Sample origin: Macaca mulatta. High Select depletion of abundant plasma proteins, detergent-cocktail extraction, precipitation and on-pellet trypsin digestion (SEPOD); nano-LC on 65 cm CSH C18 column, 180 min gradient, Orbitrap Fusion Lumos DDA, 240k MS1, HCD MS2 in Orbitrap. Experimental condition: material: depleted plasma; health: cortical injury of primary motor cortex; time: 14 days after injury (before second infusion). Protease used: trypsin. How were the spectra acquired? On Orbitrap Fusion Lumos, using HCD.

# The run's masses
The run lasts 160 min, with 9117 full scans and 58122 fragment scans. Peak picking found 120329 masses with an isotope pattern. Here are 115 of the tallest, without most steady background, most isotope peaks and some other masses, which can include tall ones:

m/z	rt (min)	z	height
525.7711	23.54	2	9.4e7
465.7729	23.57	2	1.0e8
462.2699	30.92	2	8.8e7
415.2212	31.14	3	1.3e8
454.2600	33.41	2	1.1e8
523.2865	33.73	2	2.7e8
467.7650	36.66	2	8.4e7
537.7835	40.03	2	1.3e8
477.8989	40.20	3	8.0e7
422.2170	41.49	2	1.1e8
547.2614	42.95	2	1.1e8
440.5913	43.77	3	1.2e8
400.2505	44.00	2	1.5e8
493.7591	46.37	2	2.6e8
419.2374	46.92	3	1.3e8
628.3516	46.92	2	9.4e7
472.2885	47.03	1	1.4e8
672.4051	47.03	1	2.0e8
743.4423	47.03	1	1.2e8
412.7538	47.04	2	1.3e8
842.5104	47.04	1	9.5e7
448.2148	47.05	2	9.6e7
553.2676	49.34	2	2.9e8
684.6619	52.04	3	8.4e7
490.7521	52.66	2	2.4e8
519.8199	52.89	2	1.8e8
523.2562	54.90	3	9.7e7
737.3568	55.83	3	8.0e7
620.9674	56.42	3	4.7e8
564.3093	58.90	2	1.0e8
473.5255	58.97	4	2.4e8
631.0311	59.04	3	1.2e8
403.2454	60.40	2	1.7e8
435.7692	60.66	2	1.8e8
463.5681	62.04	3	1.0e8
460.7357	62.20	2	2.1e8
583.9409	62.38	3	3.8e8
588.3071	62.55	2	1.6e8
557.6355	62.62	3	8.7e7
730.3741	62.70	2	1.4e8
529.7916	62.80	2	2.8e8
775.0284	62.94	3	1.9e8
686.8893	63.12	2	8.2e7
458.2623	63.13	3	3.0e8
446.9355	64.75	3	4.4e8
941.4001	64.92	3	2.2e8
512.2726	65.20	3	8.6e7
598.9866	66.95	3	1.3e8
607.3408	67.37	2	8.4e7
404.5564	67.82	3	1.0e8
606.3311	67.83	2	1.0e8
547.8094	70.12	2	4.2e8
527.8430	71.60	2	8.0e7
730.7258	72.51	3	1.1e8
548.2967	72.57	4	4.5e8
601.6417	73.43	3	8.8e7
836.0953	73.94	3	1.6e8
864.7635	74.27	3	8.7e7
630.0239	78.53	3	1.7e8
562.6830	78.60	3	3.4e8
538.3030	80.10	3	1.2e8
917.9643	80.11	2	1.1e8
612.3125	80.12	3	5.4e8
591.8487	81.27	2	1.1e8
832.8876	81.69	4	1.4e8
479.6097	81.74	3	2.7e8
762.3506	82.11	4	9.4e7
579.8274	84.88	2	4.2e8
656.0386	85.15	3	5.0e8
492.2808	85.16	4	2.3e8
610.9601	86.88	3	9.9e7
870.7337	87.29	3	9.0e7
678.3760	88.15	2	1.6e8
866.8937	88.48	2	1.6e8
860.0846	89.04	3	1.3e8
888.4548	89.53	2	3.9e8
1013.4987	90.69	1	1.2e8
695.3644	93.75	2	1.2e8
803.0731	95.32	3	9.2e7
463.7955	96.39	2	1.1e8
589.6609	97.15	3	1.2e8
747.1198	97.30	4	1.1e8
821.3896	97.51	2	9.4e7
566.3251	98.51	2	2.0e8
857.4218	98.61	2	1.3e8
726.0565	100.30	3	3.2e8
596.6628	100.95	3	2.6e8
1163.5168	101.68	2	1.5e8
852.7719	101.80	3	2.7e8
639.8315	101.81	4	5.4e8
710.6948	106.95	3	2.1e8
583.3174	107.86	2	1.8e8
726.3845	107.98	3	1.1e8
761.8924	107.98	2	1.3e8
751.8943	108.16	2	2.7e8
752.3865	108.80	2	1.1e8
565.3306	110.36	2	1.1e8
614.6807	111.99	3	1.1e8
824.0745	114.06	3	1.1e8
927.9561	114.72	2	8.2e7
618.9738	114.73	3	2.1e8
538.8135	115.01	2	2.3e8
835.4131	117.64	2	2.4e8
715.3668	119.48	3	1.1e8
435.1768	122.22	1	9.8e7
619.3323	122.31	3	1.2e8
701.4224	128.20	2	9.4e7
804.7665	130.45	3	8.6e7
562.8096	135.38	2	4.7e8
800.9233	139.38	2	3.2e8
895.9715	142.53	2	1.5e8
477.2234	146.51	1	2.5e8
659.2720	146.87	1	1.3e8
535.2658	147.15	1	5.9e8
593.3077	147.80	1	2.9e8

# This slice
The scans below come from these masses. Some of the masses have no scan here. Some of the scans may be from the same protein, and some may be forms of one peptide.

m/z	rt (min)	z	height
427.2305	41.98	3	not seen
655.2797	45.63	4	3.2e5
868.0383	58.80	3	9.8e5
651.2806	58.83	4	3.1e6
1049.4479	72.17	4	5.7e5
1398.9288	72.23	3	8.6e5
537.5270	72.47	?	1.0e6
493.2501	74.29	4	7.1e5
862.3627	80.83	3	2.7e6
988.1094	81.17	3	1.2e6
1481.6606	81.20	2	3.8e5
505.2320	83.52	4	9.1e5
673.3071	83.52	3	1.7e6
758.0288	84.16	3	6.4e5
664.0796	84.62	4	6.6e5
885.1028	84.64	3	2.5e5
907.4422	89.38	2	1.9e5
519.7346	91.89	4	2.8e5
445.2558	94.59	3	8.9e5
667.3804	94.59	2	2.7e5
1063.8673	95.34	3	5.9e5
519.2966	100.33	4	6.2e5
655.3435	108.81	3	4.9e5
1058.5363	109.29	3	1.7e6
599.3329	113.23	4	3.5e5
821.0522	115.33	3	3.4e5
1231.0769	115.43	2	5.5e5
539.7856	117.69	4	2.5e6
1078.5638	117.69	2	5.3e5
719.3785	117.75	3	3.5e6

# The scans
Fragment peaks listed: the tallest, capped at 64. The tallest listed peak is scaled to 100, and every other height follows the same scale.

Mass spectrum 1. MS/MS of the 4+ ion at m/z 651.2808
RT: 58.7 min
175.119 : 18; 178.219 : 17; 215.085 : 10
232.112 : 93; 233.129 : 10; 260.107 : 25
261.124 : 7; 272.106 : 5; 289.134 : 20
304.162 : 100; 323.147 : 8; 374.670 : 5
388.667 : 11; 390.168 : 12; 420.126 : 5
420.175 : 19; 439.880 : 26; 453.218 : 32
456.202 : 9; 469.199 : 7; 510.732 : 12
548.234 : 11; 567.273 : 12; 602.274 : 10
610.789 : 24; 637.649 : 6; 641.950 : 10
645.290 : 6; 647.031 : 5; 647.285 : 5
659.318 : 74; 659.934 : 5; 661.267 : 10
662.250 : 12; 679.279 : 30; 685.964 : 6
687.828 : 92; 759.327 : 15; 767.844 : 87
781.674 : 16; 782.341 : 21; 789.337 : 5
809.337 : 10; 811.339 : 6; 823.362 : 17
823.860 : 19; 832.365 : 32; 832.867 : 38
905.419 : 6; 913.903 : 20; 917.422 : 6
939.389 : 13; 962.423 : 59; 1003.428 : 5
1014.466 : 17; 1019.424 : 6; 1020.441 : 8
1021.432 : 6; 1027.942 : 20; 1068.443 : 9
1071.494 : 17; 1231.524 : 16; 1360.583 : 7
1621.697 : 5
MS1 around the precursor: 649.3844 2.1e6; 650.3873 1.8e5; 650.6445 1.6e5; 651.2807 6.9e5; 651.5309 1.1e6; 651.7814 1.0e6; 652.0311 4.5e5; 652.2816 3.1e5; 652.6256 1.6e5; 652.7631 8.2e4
Fragment annotation: 304.162 y2 | 232.112 a2 | 687.828 y12^2 | 767.844 y13^2 | 659.318 y11^2 | 962.423 y16^2 | 832.867 y14^2 M+1 | 453.218 y7^2 | 832.365 y14^2 | 679.279 b5 | 439.880 y11^3 | 260.107 b2 | 610.789 y10^2 | 289.134 int C(cam)K | 913.903 y15^2 | 1027.942 y17^2 | 420.175 int C(cam)KM | 823.860 y14-H2O^2 M+1 | 175.119 y1 | 823.362 y14-H2O^2 | 781.674 y19^3 | 759.327 y13-NH3^2 | 939.389 b7 | 662.250 b5-NH3 | 390.168 int PYE | 510.732 y8^2 | 567.273 y9^2 | 388.667 b6^2 | 548.234 b4 | 233.129 int PY-CO | 602.274 y10-NH3^2 | 661.267 b5-H2O | 641.950 y16^3 | 1068.443 b8 | 261.124 int PY | 1019.424 y17-NH3^2 | 789.337 y6-NH3 | 647.031 p-NH3^4 | 1003.428 y8-NH3 | 647.285 p-NH3^4 M+1
Match: C(cam)VC(cam)KMPYEC(cam)GPSLDVC(cam)ARDER (prob. 0.99)
Protein: Complement component C7 (C7, A0A1D5Q0A8)

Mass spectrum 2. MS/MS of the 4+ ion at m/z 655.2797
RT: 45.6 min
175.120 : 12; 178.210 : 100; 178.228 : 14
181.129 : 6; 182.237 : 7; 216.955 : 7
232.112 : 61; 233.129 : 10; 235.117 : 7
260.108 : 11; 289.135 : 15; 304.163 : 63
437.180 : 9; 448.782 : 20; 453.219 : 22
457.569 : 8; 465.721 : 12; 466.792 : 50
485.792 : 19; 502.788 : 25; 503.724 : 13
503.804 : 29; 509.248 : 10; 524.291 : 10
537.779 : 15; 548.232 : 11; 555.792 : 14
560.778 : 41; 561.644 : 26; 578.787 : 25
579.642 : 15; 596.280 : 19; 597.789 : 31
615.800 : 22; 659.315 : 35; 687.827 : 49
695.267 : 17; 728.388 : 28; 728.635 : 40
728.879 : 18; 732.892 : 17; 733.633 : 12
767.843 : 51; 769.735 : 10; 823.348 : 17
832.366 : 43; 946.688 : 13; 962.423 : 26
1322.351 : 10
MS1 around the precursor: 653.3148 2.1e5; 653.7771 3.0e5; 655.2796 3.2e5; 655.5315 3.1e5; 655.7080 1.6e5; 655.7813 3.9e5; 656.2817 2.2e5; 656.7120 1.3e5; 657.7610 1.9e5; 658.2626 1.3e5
Compared with scan 1, this peptide measures about 16.00 Da heavier. Recurring here: scan 1's y1, y2, y7^2, y11^2, y12^2, y13^2, y14^2 and y16^2. Shifted by that mass: scan 1's b5 to 695.267.
Fragment annotation: 304.163 y2 | 232.112 a2 | 767.843 y13^2 | 687.827 y12^2 | 832.366 y14^2 | 659.315 y11^2 | 962.423 y16^2 | 453.219 y7^2 | 823.348 y14-H2O^2 | 695.267 b5 | 175.120 y1 | 260.108 b2 | 548.232 b4
Match: C(cam)VC(cam)KM(ox)PYEC(cam)GPSLDVC(cam)ARDER (prob. 0.99)
Protein: Complement component C7 (C7, A0A1D5Q0A8)

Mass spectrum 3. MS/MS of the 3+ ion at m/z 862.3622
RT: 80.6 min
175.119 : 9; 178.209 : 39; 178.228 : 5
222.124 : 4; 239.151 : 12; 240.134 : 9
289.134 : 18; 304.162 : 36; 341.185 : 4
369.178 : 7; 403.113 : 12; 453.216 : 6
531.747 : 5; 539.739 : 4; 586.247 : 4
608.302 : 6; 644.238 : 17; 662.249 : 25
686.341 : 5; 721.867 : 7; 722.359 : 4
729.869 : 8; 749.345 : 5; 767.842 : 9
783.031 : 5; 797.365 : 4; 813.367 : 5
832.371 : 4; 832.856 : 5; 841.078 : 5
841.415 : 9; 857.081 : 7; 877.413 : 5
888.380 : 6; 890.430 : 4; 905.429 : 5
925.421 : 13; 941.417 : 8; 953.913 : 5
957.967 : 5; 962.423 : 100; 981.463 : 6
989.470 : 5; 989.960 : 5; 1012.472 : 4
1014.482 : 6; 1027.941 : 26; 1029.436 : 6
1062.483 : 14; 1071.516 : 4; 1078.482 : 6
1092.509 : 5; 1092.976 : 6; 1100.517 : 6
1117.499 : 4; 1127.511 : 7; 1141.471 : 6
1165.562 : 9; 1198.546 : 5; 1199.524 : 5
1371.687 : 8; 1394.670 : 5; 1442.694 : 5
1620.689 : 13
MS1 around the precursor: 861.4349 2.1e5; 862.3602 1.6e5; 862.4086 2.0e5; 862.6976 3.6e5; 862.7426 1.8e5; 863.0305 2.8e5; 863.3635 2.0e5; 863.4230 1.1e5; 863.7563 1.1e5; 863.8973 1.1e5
Fragment annotation: 962.423 y16^2 | 304.162 y2 | 1027.941 y17^2 | 662.249 b5 | 289.134 int C(cam)K | 644.238 b5-H2O | 403.113 b3 | 175.119 y1 | 767.842 y13^2 | 453.216 y7^2 | 1141.471 b19^2 | 953.913 y16-NH3^2 | 905.429 y7 | 832.371 y14^2
Match: C(pyrocam)VC(cam)KMPYEC(cam)GPSLDVC(cam)ARDER (prob. 0.40); or anything else (prob. 0.60)
Protein: Complement component C7 (C7, A0A1D5Q0A8), if the peptide is right

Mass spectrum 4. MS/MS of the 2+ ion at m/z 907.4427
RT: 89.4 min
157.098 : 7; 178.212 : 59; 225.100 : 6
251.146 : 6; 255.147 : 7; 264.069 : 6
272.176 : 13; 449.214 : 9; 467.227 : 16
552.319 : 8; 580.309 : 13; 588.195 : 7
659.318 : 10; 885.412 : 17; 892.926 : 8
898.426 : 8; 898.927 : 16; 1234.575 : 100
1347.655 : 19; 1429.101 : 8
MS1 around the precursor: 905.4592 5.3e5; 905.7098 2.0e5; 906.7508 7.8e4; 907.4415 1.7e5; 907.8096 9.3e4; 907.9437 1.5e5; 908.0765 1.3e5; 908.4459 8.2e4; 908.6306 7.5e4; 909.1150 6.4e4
Fragment annotation: 1234.575 y10 | 1347.655 y11 | 467.227 b4 | 898.927 p-NH3^2 | 580.309 b5 | 659.318 y5 | 449.214 b4-H2O | 898.426 p-H2O^2 | 225.100 int SH
Match: ELSHLPSLYDYSAYR (prob. 0.60); or anything else (prob. 0.40)
Protein: Complement component C7 (C7, A0A1D5Q0A8), if the peptide is right

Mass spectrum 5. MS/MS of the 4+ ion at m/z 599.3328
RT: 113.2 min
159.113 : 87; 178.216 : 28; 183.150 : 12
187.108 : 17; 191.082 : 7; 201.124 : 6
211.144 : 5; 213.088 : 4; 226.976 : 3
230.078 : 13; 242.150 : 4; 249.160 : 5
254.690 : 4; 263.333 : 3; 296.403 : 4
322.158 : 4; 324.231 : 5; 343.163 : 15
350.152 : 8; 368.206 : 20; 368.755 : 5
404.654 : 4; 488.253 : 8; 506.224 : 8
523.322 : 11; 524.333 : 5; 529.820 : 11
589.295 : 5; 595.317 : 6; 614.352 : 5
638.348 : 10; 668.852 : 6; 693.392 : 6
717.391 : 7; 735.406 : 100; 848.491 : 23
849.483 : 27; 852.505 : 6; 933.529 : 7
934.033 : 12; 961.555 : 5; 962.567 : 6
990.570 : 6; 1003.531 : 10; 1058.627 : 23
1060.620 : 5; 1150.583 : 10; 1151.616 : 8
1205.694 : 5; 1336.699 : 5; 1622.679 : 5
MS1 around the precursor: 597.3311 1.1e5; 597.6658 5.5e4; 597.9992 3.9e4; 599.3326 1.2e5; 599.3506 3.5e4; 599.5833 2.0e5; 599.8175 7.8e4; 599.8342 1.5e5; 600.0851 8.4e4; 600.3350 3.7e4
Fragment annotation: 735.406 y6 | 159.113 a2 | 1058.627 y9 | 848.491 y7 | 368.206 y6^2 | 187.108 b2 | 343.163 int NDL | 230.078 int ND | 183.150 int PI-CO | 934.033 y15^2 M+1 | 523.322 y4 | 529.820 y9^2 | 638.348 y5 | 488.253 int PDFK | 506.224 int NDLY | 933.529 y15^2 | 717.391 y6-H2O | 962.567 y8 M+1 | 595.317 b10^2 | 668.852 b11^2 | 1336.699 b11 | 961.555 y8 | 211.144 int PI | 1205.694 y10 | 589.295 int PDFKT | 324.231 int PIL | 242.150 int IQ | 213.088 int PD
Match: SVNDLYIQKQFPILPDFKTK (prob. 0.90)
Protein: Heparin cofactor 2 (SERPIND1, F6XIG8)

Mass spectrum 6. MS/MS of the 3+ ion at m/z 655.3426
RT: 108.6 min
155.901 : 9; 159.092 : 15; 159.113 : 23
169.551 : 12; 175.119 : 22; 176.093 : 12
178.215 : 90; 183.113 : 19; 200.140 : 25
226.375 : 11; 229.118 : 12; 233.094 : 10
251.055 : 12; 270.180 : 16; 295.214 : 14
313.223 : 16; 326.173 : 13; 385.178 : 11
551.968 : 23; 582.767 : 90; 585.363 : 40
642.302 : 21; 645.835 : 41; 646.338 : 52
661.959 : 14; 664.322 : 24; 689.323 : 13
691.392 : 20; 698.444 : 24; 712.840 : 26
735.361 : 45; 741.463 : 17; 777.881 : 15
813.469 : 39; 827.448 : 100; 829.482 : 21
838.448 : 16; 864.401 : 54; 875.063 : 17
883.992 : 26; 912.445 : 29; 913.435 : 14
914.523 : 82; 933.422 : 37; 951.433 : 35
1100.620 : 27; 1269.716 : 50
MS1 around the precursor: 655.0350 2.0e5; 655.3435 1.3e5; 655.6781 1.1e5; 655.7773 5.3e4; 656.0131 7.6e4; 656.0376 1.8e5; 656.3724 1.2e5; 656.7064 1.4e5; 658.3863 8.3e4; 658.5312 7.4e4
Fragment annotation: 914.523 y8 | 864.401 b7 | 735.361 b6 | 585.363 y5 | 813.469 y7 | 933.422 b8-H2O | 951.433 b8 | 1100.620 y10 | 664.322 b5 | 698.444 y6 | 159.092 imm W | 326.173 int DLP
Match: RYSAWAESVTDLPEVIK (prob. 0.99)
Protein: Complement component C7 (C7, A0A1D5Q0A8)

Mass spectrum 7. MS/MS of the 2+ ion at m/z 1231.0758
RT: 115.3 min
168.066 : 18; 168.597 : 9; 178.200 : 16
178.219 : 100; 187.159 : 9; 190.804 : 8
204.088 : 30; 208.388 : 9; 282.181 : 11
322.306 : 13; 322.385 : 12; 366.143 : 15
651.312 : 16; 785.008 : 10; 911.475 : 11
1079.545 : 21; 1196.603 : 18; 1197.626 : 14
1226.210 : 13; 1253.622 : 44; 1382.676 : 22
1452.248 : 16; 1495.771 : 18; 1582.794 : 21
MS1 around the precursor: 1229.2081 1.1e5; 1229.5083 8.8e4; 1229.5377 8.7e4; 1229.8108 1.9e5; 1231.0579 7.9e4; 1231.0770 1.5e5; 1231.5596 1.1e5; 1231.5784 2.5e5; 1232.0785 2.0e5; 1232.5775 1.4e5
Fragment annotation: 1253.622 y12 | 1382.676 y13 | 1582.794 y15 | 1196.603 y11 | 1495.771 y14 | 651.312 y6 | 282.181 b3-H2O | 911.475 y8
Match: VTVSC(cam)SGGMSLEGPSTFLC(cam)GSSLK (prob. 0.90)
Protein: Complement component C7 (C7, A0A1D5Q0A8)

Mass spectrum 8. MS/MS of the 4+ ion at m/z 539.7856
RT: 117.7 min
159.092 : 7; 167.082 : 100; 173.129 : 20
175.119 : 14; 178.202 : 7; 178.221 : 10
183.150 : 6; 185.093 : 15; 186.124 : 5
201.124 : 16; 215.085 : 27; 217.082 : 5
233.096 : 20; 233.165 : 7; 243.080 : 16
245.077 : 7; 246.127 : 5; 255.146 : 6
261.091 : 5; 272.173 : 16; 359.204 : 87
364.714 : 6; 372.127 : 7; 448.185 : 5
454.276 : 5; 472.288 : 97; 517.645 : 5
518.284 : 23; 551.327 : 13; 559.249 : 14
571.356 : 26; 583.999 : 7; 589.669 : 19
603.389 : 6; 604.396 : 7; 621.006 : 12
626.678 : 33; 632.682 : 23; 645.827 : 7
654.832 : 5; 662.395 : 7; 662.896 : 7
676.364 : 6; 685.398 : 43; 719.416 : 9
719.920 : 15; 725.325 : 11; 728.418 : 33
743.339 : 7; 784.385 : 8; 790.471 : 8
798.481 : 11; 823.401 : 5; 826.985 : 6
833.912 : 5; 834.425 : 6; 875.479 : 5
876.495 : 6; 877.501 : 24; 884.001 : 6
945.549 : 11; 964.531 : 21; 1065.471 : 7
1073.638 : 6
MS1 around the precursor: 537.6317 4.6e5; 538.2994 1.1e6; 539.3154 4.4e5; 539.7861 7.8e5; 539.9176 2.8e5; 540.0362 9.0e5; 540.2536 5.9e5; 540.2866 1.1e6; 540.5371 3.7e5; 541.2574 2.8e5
Fragment annotation: 167.082 int SP-H2O | 472.288 y4 | 359.204 y3 | 685.398 y6 | 571.356 y5 | 632.682 y16^3 | 173.129 int LS-CO | 233.096 a2 | 589.669 y15^3 | 243.080 b2-H2O | 272.173 y2 | 201.124 int LS | 719.920 y12^2 M+1 | 185.093 int SP | 175.119 y1 | 551.327 y14^3 | 945.549 y8 | 798.481 y7 | 719.416 y12^2 | 784.385 b13-H2O^2 | 662.896 y11^2 M+1 | 245.077 int ED | 1065.471 b9-H2O | 372.127 b3-H2O | 662.395 y11^2 | 255.146 y2-NH3 | 884.001 y15^2 | 1073.638 y9 | 676.364 y17^3 | 261.091 b2 | 454.276 y4-H2O | 833.912 b14-H2O^2 | 517.645 y13^3 | 217.082 int DT | 875.479 y15-NH3^2
Match: EMEDTLNHLKFLNVLSPR (prob. 0.99)
Protein: Insulin-like growth factor-binding protein 3 (IGFBP3, I0FH47)

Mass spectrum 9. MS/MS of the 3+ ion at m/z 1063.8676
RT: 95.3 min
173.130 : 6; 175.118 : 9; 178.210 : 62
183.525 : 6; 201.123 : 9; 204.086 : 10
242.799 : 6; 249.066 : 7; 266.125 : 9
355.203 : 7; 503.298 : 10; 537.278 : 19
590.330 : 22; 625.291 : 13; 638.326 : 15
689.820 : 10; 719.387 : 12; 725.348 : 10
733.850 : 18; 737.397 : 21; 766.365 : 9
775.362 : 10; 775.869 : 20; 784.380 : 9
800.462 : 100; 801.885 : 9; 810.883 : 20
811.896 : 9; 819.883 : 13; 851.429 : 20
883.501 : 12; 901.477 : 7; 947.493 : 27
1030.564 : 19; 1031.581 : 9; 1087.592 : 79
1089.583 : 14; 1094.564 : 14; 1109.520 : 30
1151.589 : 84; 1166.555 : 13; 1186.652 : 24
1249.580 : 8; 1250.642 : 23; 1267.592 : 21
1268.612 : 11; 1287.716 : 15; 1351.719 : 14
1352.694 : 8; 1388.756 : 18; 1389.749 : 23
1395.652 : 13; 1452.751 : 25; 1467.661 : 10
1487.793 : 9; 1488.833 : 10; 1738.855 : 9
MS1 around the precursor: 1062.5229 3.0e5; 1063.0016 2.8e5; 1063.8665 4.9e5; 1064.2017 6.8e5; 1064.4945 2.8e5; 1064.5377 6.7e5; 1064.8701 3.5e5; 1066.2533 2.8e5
Fragment annotation: 800.462 y7 | 1151.589 y10 | 1087.592 y10-CH4SO | 1109.520 b10 | 947.493 y8 | 1452.751 y13 | 1186.652 y11-CH4SO | 1250.642 y11 | 1389.749 y13-CH4SO M+1 | 590.330 y5 | 1267.592 b12 | 737.397 b7 | 775.869 b15-NH3^2 | 851.429 b8 | 810.883 b16-H2O^2 | 1030.564 y9-CH4SO | 537.278 b5 | 733.850 b14^2 | 1388.756 y13-CH4SO | 638.326 b6 | 1351.719 y12 | 1094.564 y9 | 1166.555 b11 | 1395.652 b13 | 625.291 b12-H2O^2 | 819.883 b16^2 | 883.501 y8-CH4SO | 719.387 b7-H2O | 725.348 b14-NH3^2 | 503.298 y4 | 689.820 b13-NH3^2 | 775.362 b15-H2O^2 | 204.086 b4-NH3^2 | 266.125 b2 | 784.380 b15^2 | 201.123 int TV | 175.118 y1 | 1249.580 b12-H2O | 173.130 int TV-CO
Match: HQGTITVNEEGTQATAVTTVGFM(ox)PLSTQVR (prob. 0.99)
Protein: Heparin cofactor 2 (SERPIND1, F6XIG8)

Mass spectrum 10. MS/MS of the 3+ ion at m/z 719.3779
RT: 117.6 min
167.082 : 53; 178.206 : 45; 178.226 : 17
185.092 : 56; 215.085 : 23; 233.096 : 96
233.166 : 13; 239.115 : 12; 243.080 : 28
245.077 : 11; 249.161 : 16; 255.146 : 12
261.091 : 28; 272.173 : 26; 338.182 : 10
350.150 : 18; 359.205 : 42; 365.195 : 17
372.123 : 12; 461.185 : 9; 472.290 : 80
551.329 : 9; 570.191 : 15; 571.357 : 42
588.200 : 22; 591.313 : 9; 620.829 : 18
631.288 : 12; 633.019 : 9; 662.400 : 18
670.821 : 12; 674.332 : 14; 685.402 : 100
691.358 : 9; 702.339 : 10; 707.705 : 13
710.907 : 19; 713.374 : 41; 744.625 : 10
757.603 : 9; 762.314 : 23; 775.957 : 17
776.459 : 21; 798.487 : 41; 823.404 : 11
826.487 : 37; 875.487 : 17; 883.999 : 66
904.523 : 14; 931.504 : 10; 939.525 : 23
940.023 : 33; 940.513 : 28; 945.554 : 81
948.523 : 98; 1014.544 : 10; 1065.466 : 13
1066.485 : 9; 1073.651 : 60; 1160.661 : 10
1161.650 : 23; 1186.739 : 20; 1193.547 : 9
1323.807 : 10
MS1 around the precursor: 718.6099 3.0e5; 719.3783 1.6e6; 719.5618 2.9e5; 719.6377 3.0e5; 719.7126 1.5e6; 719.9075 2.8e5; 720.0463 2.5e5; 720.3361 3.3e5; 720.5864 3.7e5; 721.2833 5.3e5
Same neutral mass as scan 8, at another charge and at about the same time. Recurring here: scan 8's y4, y5, y6, y7, y8, y9, y11^2 and y15^2.
Fragment annotation: 685.402 y6 | 948.523 y16^2 | 233.096 a2 | 945.554 y8 | 472.290 y4 | 883.999 y15^2 | 1073.651 y9 | 185.092 int SP | 167.082 int SP-H2O | 571.357 y5 | 359.205 y3 | 713.374 p-H2O^3 | 798.487 y7 | 826.487 y14^2 | 940.023 y16-H2O^2 M+1 | 243.080 b2-H2O | 261.091 b2 | 272.173 y2 | 939.525 y16-H2O^2 | 588.200 b5-H2O | 776.459 y13^2 M+1 | 1186.739 y10 | 710.907 y12-NH3^2 | 662.400 y11^2 | 875.487 y15-NH3^2 | 775.957 y13^2 | 365.195 int LNH | 1065.466 b9-H2O | 255.146 y2-NH3 | 372.123 b3-H2O | 670.821 b11-H2O^2 | 245.077 int ED
Match: EMEDTLNHLKFLNVLSPR (prob. 0.99)
Protein: Insulin-like growth factor-binding protein 3 (IGFBP3, I0FH47)

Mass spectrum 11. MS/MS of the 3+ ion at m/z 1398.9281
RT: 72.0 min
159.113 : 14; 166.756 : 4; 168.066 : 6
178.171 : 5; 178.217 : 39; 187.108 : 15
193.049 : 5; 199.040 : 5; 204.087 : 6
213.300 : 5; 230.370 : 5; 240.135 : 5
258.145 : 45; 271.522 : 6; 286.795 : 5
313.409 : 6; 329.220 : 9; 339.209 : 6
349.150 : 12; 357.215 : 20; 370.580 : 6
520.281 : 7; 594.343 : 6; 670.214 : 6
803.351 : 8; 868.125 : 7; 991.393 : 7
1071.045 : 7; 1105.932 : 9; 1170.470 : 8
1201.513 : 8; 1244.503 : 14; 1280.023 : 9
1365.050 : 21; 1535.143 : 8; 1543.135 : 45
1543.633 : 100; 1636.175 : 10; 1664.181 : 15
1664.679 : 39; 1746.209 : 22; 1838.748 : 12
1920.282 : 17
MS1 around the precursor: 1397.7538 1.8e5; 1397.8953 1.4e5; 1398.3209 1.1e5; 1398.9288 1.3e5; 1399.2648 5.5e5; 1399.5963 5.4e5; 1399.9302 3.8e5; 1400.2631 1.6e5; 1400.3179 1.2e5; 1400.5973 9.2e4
Fragment annotation: 1543.633 y27^2 M+1 | 258.145 b3 | 1543.135 y27^2 | 1664.679 y30^2 M+1 | 1365.050 y24^2 | 357.215 b4 | 1664.181 y30^2 | 187.108 b2 | 159.113 a2 | 349.150 int YGQ | 329.220 a4 | 1105.932 y19^2 | 1170.470 y20^2 | 803.351 y14^2 | 520.281 b5 | 991.393 y17^2 | 339.209 b4-H2O | 240.135 b3-H2O
Match: SVAVYGQYGGQPC(cam)VGNAFETQSC(cam)EPTRGC(cam)PTEEGC(cam)GER (prob. 0.90)
Protein: Complement component C7 (C7, A0A1D5Q0A8)

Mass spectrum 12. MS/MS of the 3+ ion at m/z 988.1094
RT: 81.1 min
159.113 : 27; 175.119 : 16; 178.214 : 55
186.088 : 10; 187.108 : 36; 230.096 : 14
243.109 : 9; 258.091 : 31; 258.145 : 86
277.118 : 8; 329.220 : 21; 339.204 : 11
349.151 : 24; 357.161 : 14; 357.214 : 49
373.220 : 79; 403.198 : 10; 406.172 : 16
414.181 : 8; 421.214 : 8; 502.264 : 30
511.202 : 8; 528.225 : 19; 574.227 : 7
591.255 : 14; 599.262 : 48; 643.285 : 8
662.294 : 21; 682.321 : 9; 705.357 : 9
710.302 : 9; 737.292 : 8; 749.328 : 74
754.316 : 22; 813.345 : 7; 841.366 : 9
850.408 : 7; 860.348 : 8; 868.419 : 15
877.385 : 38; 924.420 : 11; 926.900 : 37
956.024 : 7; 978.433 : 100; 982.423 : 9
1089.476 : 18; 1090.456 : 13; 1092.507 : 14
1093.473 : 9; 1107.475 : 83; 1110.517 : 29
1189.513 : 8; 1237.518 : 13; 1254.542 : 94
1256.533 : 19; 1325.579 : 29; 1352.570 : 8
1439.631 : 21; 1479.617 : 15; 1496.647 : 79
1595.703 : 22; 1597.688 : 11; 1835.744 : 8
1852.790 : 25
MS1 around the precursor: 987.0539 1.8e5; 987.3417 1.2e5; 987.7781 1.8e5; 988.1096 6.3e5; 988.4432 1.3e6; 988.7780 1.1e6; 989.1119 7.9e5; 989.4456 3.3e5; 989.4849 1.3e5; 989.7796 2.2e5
Compared with scan 11, this peptide measures about 1232.46 Da lighter. Shared peaks include that scan's b2, b3 and b4. Moved by the same mass, divided by the ion's charge: that scan's y27^2 to 926.900 (y16^2 here).
Fragment annotation: 978.433 y8 | 1254.542 y10 | 258.145 b3 | 1107.475 y9 | 1496.647 y13 | 373.220 y3 | 749.328 y6 | 357.214 b4 | 599.262 int PC(cam)VGNA | 877.385 y7 | 926.900 y16^2 | 187.108 b2 | 258.091 int PC(cam) | 502.264 y4 | 1325.579 y11 | 1110.517 b11 | 159.113 a2 | 1852.790 y16 | 349.151 int YGQ | 1595.703 y14 | 1439.631 y12 | 662.294 y5 | 329.220 a4 | 528.225 int PC(cam)VGN | 175.119 y1 | 406.172 int GQYG | 1479.617 y13-NH3 | 868.419 b8 | 357.161 int PC(cam)V | 1092.507 b11-H2O | 230.096 int PC(cam)-CO | 1090.456 y9-NH3 | 1237.518 y10-NH3 | 339.204 b4-H2O | 186.088 int GQ | 705.357 b7 | 243.109 int GGQ | 277.118 int FE | 414.181 int PC(cam)VG | 850.408 b8-H2O
Match: SVAVYGQYGGQPC(cam)VGNAFETQSC(cam)EPTR (prob. 0.99)
Protein: Complement component C7 (C7, A0A1D5Q0A8)

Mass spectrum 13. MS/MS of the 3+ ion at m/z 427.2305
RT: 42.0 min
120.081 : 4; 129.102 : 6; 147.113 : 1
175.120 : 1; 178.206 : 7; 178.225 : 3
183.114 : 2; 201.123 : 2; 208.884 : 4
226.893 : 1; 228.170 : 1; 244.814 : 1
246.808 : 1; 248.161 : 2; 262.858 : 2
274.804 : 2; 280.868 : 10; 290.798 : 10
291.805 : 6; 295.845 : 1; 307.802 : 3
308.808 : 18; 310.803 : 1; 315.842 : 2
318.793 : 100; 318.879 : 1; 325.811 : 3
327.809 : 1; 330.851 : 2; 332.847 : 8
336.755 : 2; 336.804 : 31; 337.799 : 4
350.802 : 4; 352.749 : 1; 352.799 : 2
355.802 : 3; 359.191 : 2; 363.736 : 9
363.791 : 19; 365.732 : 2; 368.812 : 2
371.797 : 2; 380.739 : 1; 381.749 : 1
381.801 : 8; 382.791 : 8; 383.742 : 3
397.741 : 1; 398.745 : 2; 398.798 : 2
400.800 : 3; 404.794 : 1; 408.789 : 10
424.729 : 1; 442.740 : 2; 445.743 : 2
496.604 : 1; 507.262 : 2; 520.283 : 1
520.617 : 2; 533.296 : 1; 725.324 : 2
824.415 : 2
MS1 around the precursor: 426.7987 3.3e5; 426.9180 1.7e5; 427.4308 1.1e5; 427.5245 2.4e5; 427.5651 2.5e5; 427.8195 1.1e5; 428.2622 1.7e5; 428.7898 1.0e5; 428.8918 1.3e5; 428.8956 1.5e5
Fragment annotation: 129.102 y1-H2O | 507.262 y4 | 201.123 a2 | 725.324 y6 | 248.161 y2 | 359.191 y3-NH3 | 147.113 y1
Match: EVVKVSMMQTK (prob. 0.90)
Protein: Heparin cofactor 2 (SERPIND1, F6XIG8)

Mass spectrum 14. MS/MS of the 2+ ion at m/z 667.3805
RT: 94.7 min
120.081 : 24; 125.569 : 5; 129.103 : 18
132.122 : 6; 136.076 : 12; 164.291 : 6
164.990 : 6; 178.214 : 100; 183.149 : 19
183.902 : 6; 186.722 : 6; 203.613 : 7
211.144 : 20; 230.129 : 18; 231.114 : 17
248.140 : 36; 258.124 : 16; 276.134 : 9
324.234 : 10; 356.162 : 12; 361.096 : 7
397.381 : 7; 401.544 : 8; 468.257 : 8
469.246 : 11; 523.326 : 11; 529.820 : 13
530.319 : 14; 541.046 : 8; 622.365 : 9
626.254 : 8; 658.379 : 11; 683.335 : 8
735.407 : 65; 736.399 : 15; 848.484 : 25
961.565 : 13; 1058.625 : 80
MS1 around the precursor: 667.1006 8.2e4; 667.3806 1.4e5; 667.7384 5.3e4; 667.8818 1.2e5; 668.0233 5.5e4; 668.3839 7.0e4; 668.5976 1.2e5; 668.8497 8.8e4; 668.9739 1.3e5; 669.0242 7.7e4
Relative to scan 5, the neutral mass is about 1060.56 Da lighter. Recurring here: scan 5's y4, y6, y7, y8, y9 and y9^2.
Fragment annotation: 1058.625 y9 | 735.407 y6 | 248.140 a2 | 848.484 y7 | 120.081 imm F | 211.144 int PI | 183.149 int PI-CO | 129.103 y1-H2O | 258.124 b2-H2O | 530.319 y9^2 M+1 | 529.820 y9^2 | 961.565 y8 | 356.162 b3-NH3 | 523.326 y4 | 469.246 b4-NH3 | 658.379 p-H2O^2 | 276.134 b2 | 468.257 b4-H2O
Match: QFPILPDFKTK (prob. 0.99)
Protein: Heparin cofactor 2 (SERPIND1, F6XIG8)

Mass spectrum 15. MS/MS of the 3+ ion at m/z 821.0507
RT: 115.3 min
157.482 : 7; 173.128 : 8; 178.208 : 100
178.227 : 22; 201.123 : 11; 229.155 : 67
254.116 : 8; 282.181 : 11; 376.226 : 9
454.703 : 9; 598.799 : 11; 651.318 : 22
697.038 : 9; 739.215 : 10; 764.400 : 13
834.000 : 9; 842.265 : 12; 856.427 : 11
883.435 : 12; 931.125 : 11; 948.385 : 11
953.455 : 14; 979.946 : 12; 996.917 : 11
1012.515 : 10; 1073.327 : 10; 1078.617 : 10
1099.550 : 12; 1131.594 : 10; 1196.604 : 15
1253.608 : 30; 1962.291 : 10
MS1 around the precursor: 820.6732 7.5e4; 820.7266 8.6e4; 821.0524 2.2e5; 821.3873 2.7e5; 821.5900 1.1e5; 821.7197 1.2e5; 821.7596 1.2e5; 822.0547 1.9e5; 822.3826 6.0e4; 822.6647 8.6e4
Same neutral mass as scan 7, at another charge and at about the same time. The peaks in common include that scan's y6, y11 and y12.
Fragment annotation: 1253.608 y12 | 651.318 y6 | 1196.604 y11 | 764.400 y7 | 1099.550 y10 | 598.799 y11^2 | 948.385 b10-H2O | 282.181 b3-H2O | 201.123 b2 | 1012.515 y9 | 173.128 a2
Match: VTVSC(cam)SGGMSLEGPSTFLC(cam)GSSLK (prob. 0.90)
Protein: Complement component C7 (C7, A0A1D5Q0A8)

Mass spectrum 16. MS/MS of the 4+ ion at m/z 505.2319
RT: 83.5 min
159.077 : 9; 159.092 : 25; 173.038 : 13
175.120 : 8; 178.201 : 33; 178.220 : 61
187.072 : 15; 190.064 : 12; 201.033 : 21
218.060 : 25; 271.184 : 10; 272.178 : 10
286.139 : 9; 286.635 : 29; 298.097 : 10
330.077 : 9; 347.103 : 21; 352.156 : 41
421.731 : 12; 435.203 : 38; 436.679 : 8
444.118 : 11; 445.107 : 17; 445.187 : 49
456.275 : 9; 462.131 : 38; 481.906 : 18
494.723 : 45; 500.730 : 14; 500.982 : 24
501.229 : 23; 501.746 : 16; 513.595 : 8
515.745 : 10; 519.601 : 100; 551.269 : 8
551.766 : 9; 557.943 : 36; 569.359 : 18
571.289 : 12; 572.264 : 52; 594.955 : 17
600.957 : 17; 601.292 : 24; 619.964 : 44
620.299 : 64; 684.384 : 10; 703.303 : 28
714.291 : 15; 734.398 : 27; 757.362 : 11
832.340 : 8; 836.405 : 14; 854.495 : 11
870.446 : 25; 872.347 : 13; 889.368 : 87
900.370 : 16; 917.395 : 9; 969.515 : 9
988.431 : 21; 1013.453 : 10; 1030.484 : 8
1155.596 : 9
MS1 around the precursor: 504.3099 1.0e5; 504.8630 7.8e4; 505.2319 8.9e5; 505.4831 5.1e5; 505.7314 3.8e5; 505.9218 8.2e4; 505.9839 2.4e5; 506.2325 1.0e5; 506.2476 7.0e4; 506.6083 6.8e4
Fragment annotation: 519.601 y12^3 | 889.368 y7 | 620.299 y15^3 M+1 | 572.264 y4 | 445.187 y7^2 | 494.723 y8^2 | 619.964 y15^3 | 352.156 y5^2 | 462.131 b4 | 435.203 y3 | 557.943 y13^3 | 286.635 y4^2 | 703.303 y5 | 218.060 b2 | 159.092 imm W | 601.292 y14^3 M+1 | 500.982 p-H2O^4 M+1 | 501.229 p-H2O^4 M+2 | 347.103 b3 | 988.431 y8 | 481.906 y11^3 | 569.359 int LRWL | 600.957 y14^3 | 900.370 b7-NH3 | 187.072 int GE | 714.291 b6-NH3 | 836.405 y13^2 | 500.730 p-H2O^4 | 872.347 y7-NH3 | 190.064 a2 | 444.118 b4-H2O | 1013.453 b8-NH3 | 298.097 int HC(cam) | 515.745 b8^2 | 159.077 int GE-CO | 917.395 b7 | 456.275 int LRW | 286.139 int VGE | 551.766 y9^2 M+1 | 1030.484 b8 | 832.340 y6 | 551.269 y9^2 | 436.679 y7-NH3^2
Match: C(cam)GEDLRWLVGEMHC(cam)QK (prob. 0.99)
Protein: Complement component C7 (C7, A0A1D5Q0A8)

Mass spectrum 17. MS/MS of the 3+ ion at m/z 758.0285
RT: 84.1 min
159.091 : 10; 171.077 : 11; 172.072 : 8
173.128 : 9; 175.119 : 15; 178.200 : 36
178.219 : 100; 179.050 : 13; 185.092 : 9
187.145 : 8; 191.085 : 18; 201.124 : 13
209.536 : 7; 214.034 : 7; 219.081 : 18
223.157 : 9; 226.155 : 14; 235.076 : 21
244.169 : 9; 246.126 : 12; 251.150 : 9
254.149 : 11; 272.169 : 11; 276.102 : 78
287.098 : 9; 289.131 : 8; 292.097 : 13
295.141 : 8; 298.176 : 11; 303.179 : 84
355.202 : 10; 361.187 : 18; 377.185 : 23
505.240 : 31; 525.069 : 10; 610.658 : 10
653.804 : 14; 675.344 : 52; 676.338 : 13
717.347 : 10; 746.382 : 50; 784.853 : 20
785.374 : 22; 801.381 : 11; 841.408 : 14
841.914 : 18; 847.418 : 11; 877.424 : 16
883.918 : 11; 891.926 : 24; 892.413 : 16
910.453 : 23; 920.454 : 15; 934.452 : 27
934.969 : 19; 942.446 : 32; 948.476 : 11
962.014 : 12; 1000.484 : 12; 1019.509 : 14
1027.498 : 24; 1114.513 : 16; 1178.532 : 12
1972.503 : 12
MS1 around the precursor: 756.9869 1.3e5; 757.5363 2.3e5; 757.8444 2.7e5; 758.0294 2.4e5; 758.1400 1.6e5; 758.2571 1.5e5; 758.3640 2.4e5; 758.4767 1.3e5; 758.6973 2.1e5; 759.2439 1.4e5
Fragment annotation: 303.179 y2 | 276.102 b3 | 675.344 y6 | 746.382 y7 | 942.446 y17^2 | 505.240 y4 | 1027.498 y19^2 | 891.926 y16^2 | 910.453 y17-CH4SO^2 | 784.853 y14^2 | 841.914 y15^2 M+1 | 191.085 a2 | 219.081 b2 | 175.119 y1 | 841.408 y15^2 | 653.804 y12^2 | 1000.484 y10-CH4SO | 1178.532 y11
Match: SMGITTLFDKNGNM(ox)AGISDQR (prob. 0.99)
Protein: Heparin cofactor 2 (SERPIND1, F6XIG8)

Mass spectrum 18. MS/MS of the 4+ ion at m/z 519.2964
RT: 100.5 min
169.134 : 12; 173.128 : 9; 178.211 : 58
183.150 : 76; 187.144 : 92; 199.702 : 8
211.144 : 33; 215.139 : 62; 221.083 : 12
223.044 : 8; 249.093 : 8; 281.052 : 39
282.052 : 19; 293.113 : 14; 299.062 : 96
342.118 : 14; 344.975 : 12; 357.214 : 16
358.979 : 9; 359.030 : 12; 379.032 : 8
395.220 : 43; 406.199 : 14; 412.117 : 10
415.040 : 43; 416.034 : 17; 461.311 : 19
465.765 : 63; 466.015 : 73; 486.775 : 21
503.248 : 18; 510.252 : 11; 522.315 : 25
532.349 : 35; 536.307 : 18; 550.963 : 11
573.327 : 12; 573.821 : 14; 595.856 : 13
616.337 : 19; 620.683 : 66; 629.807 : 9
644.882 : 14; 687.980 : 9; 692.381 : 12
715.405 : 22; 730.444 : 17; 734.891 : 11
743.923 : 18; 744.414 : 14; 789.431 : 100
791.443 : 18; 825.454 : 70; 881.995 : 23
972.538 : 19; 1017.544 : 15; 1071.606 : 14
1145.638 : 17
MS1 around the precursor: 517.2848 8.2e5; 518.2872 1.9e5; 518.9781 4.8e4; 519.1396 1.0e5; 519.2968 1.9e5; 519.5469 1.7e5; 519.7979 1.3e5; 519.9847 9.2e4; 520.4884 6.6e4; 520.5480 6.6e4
Fragment annotation: 789.431 y7 | 187.144 a2 | 466.015 y16^4 M+1 | 825.454 y14^2 | 620.683 y16^3 | 465.765 y16^4 | 215.139 b2 | 395.220 y7^2 | 532.349 y5 | 881.995 y15^2 | 715.405 int PLYELV | 616.337 int PLYEL | 461.311 y4 | 972.538 y17-NH3^2 | 743.923 y13^2 | 1145.638 y10 | 357.214 int VKE | 1017.544 y9 | 406.199 int LYE | 573.327 y10^2 | 692.381 y6
Match: LTPLYELVKEVPC(cam)ASVKK (prob. 0.99)
Protein: Complement component C7 (C7, A0A1D5Q0A8)

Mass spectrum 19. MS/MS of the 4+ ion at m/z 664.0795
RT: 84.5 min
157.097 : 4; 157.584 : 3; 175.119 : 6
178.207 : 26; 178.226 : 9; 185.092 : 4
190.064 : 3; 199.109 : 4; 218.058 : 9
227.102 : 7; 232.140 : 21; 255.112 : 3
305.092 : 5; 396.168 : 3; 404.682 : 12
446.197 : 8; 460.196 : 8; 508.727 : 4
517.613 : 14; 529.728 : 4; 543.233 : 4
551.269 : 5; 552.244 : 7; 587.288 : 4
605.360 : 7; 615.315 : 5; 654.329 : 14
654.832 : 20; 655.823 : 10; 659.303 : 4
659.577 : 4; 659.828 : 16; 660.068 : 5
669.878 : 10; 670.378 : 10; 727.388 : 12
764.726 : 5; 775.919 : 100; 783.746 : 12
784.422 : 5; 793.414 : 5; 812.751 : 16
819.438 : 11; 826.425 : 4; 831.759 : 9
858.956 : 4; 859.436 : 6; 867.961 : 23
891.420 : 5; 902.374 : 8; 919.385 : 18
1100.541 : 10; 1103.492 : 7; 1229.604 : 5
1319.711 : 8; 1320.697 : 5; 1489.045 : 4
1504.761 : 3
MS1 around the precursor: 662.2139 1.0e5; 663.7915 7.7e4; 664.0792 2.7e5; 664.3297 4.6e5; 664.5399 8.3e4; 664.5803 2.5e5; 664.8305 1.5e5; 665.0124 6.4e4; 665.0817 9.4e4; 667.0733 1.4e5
Fragment annotation: 775.919 y14^2 | 867.961 y16^2 | 232.140 y2 | 919.385 b8 | 659.828 p-NH3^4 | 812.751 y22^3 | 517.613 y14^3 | 783.746 y21^3 | 727.388 y13^2 | 819.438 y15^2 | 670.378 y12^2 M+1 | 669.878 y12^2 | 218.058 b2 | 831.759 y23^3 | 902.374 b8-NH3 | 460.196 b8^2 | 552.244 b10^2 | 605.360 y11^2 | 859.436 y16-NH3^2 | 175.119 y1 | 764.726 y20^3 | 305.092 b3 | 543.233 b10-H2O^2 | 659.577 p-H2O^4 | 185.092 int PS | 858.956 y16-H2O^2 | 508.727 b9^2 | 157.097 int PS-CO | 396.168 b7^2 | 190.064 a2
Match: C(cam)GSGLRC(cam)QPSPDEARPLQALLDGR (prob. 0.99)
Protein: Insulin-like growth factor-binding protein 3 (IGFBP3, I0FH47)

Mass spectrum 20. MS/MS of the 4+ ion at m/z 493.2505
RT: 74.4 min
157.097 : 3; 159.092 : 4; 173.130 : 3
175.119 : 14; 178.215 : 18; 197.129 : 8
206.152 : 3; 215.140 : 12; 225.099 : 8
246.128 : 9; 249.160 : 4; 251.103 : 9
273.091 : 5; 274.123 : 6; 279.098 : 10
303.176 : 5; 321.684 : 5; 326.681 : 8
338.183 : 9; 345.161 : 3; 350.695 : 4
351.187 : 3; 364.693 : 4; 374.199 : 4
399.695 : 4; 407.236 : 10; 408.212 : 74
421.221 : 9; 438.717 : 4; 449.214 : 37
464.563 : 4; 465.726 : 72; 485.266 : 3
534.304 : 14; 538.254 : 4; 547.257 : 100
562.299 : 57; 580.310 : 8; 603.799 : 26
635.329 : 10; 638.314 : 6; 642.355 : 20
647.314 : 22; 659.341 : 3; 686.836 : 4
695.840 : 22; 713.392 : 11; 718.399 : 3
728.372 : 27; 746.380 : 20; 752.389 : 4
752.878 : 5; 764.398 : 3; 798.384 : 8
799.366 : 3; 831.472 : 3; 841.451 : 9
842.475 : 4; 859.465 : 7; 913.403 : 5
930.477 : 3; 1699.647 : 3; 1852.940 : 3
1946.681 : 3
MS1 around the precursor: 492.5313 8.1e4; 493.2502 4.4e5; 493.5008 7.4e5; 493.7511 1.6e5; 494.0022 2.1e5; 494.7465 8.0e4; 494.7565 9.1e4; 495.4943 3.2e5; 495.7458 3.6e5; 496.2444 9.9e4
Fragment annotation: 547.257 y8^2 | 408.212 y6^2 | 465.726 y7^2 | 562.299 b5-H2O | 449.214 b4-H2O | 603.799 y9^2 | 695.840 y11^2 | 647.314 y10^2 | 746.380 b7-H2O | 175.119 y1 | 215.140 a2 | 635.329 y5-NH3 | 279.098 int YD | 338.183 int LSH | 251.103 int YS | 798.384 y6-NH3 | 225.099 int SH | 326.681 y5^2 | 580.310 b5 | 859.465 b8-H2O | 638.314 y10-H2O^2 | 399.695 y6-NH3^2 | 538.254 y8-H2O^2 | 686.836 y11-H2O^2 | 752.389 y12^2 | 764.398 b7
Match: ELSHLPSLYDYSAYRR (prob. 0.99)
Protein: Complement component C7 (C7, A0A1D5Q0A8)

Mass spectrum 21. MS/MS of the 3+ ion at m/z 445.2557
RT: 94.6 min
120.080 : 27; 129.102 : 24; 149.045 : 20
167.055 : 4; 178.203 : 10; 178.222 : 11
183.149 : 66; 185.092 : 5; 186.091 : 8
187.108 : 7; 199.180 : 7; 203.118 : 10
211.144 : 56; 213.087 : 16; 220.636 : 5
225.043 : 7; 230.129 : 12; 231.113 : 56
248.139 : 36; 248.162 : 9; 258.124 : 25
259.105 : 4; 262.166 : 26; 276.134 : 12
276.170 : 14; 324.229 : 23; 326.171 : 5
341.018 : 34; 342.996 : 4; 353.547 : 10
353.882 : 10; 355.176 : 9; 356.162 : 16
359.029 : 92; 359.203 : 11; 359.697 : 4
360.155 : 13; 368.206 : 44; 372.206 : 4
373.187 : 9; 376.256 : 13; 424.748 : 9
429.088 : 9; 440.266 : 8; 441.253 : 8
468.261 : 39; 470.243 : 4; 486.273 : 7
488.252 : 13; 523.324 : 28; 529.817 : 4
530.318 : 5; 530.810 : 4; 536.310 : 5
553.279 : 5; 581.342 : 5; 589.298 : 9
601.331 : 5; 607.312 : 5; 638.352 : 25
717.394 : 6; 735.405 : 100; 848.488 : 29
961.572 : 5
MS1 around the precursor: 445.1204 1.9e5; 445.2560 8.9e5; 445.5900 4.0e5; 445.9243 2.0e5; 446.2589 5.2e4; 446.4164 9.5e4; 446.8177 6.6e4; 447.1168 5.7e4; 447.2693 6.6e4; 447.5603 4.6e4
The same neutral mass as scan 14, at another charge and at about the same time. The peaks in common include scan 14's b2, y4, y6, y7, y8 and y9^2.
Fragment annotation: 735.405 y6 | 183.149 int PI-CO | 211.144 int PI | 368.206 y6^2 | 468.261 b4-H2O | 248.139 a2 | 848.488 y7 | 523.324 y4 | 120.080 imm F | 262.166 y4^2 | 638.352 y5 | 258.124 b2-H2O | 129.102 y1-H2O | 324.229 int PIL | 356.162 b3-NH3 | 213.087 int PD | 276.170 int FK | 376.256 y3 | 488.252 int PDFK | 360.155 int PDF | 276.134 b2 | 359.203 y6-H2O^2 | 353.882 y9^3 M+1 | 353.547 y9^3 | 355.176 b3-H2O | 424.748 y7^2 | 248.162 y2 | 589.298 int PDFKT | 373.187 b3 | 486.273 b4 | 717.394 y6-H2O | 326.171 int LPD | 536.310 int PILPD | 961.572 y8 | 185.092 int PD-CO | 581.342 b5-H2O | 359.697 y6-NH3^2 | 529.817 y9^2 | 259.105 b2-NH3
Match: QFPILPDFKTK (prob. 0.99)
Protein: Heparin cofactor 2 (SERPIND1, F6XIG8)

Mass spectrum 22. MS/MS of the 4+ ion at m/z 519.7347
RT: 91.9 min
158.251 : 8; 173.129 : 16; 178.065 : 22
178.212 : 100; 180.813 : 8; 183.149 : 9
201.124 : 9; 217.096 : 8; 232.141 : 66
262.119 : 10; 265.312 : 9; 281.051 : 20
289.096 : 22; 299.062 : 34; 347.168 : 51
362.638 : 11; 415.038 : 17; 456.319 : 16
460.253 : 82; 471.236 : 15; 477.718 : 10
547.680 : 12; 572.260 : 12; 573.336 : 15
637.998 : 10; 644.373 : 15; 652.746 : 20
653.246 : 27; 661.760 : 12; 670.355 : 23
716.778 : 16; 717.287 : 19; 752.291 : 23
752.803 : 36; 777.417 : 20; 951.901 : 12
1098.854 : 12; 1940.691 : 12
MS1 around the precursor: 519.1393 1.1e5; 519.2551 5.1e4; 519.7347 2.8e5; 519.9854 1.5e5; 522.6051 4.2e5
Fragment annotation: 460.253 y4 | 232.141 y2 | 347.168 y3 | 653.246 b11^2 M+1 | 752.291 b13^2 | 289.096 b2 | 652.746 b11^2 | 717.287 b12^2 M+1 | 716.778 b12^2 | 573.336 y5 | 644.373 y6 | 547.680 b9^2
Match: C(cam)QPSPDEARPLQALLDGR and an iron(III) ion in place of three protons (+52.911 Da), position not fixed by the fragments (prob. 0.40); or anything else (prob. 0.60)
Protein: Insulin-like growth factor-binding protein 3 (IGFBP3, I0FH47), if the peptide is right

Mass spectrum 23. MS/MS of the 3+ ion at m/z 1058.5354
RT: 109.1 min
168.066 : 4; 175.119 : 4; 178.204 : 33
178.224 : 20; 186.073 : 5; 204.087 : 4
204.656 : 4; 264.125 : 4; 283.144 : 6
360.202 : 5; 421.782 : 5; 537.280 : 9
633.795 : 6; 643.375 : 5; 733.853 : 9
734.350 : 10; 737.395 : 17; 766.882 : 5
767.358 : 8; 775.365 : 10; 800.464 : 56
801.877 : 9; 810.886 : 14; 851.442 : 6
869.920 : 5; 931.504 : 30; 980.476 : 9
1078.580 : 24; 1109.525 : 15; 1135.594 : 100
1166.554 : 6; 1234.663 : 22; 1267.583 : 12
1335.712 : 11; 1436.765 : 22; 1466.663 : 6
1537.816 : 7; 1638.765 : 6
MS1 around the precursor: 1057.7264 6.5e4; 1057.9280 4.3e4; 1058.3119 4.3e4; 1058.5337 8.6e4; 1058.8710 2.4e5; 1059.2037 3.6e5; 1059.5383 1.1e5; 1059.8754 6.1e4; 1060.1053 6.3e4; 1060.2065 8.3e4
Relative to scan 9, the neutral mass is about 16.00 Da lighter. Recurring here: that scan's b7, b8, b10, b11, b12, b14^2, y1 and y7. Moved by the same mass: scan 9's y8 to 931.504, y9 to 1078.580, y10 to 1135.594, y11 to 1234.663, y12 to 1335.712.
Fragment annotation: 1135.594 y10 | 800.464 y7 | 931.504 y8 | 1078.580 y9 | 1234.663 y11 | 1436.765 y13 | 737.395 b7 | 1109.525 b10 | 810.886 b16-H2O^2 | 1267.583 b12 | 1335.712 y12 | 734.350 b14^2 M+1 | 775.365 b15-H2O^2 | 733.853 b14^2 | 537.280 b5 | 980.476 b9 | 1466.663 b14 | 1166.554 b11 | 851.442 b8 | 1638.765 b16 | 360.202 b7-H2O^2 | 204.087 b4-NH3^2 | 175.119 y1
Match: HQGTITVNEEGTQATAVTTVGFMPLSTQVR (prob. 0.99)
Protein: Heparin cofactor 2 (SERPIND1, F6XIG8)

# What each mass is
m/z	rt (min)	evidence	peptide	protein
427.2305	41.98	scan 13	EVVKVSMMQTK	SERPIND1
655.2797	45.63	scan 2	C(cam)VC(cam)KM(ox)PYEC(cam)GPSLDVC(cam)ARDER	Complement component C7 (A0A1D5Q0A8)
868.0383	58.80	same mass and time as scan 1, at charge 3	C(cam)VC(cam)KMPYEC(cam)GPSLDVC(cam)ARDER	Complement component C7 (A0A1D5Q0A8)
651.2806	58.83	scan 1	C(cam)VC(cam)KMPYEC(cam)GPSLDVC(cam)ARDER	Complement component C7 (A0A1D5Q0A8)
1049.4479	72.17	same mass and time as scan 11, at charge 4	SVAVYGQYGGQPC(cam)VGNAFETQSC(cam)EPTRGC(cam)PTEEGC(cam)GER	Complement component C7 (A0A1D5Q0A8)
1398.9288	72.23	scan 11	SVAVYGQYGGQPC(cam)VGNAFETQSC(cam)EPTRGC(cam)PTEEGC(cam)GER	Complement component C7 (A0A1D5Q0A8)
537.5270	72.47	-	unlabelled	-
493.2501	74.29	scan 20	ELSHLPSLYDYSAYRR	Complement component C7 (A0A1D5Q0A8)
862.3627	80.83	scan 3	C(pyrocam)VC(cam)KMPYEC(cam)GPSLDVC(cam)ARDER (only a guess)	Complement component C7 (A0A1D5Q0A8), if the peptide is right
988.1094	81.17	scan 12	SVAVYGQYGGQPC(cam)VGNAFETQSC(cam)EPTR	Complement component C7 (A0A1D5Q0A8)
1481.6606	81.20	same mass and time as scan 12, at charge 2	SVAVYGQYGGQPC(cam)VGNAFETQSC(cam)EPTR	Complement component C7 (A0A1D5Q0A8)
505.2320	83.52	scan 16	C(cam)GEDLRWLVGEMHC(cam)QK	Complement component C7 (A0A1D5Q0A8)
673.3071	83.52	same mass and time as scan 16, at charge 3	C(cam)GEDLRWLVGEMHC(cam)QK	Complement component C7 (A0A1D5Q0A8)
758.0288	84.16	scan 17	SMGITTLFDKNGNM(ox)AGISDQR	SERPIND1
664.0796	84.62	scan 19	C(cam)GSGLRC(cam)QPSPDEARPLQALLDGR	IGFBP3
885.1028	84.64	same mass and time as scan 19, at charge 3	C(cam)GSGLRC(cam)QPSPDEARPLQALLDGR	IGFBP3
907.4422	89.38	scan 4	ELSHLPSLYDYSAYR (uncertain)	Complement component C7 (A0A1D5Q0A8), if the peptide is right
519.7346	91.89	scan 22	C(cam)QPSPDEARPLQALLDGR and an iron(III) ion in place of three protons (+52.911 Da), position not fixed by the fragments (only a guess)	IGFBP3, if the peptide is right
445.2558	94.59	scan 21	QFPILPDFKTK	SERPIND1
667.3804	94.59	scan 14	QFPILPDFKTK	SERPIND1
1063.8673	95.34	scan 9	HQGTITVNEEGTQATAVTTVGFM(ox)PLSTQVR	SERPIND1
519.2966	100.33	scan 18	LTPLYELVKEVPC(cam)ASVKK	Complement component C7 (A0A1D5Q0A8)
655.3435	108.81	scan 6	RYSAWAESVTDLPEVIK	Complement component C7 (A0A1D5Q0A8)
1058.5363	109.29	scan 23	HQGTITVNEEGTQATAVTTVGFMPLSTQVR	SERPIND1
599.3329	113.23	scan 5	SVNDLYIQKQFPILPDFKTK	SERPIND1
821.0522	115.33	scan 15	VTVSC(cam)SGGMSLEGPSTFLC(cam)GSSLK	Complement component C7 (A0A1D5Q0A8)
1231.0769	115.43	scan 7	VTVSC(cam)SGGMSLEGPSTFLC(cam)GSSLK	Complement component C7 (A0A1D5Q0A8)
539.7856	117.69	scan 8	EMEDTLNHLKFLNVLSPR	IGFBP3
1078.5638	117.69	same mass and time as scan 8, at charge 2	EMEDTLNHLKFLNVLSPR	IGFBP3
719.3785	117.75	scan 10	EMEDTLNHLKFLNVLSPR	IGFBP3

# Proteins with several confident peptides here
- Scans 1, 2, 6, 7, 11, 12, 15, 16, 18 and 20: 8 peptides of Complement component C7 (C7, A0A1D5Q0A8). These scans cover residues 63-100, 291-306, 414-430, 433-450, 625-640, 667-690 and 725-745 of its 855 residues. Scans 3 and 4 may belong here too.
- Scans 5, 9, 13, 14, 17, 21 and 23: 5 peptides of Heparin cofactor 2 (SERPIND1, F6XIG8). These scans cover residues 220-239, 319-329, 411-431 and 439-468 of its 499 residues.
- Scans 8, 10 and 19: 2 peptides of Insulin-like growth factor-binding protein 3 (IGFBP3, I0FH47). These scans cover residues 88-111 and 216-233 of its 291 residues. Scan 22 may belong here too.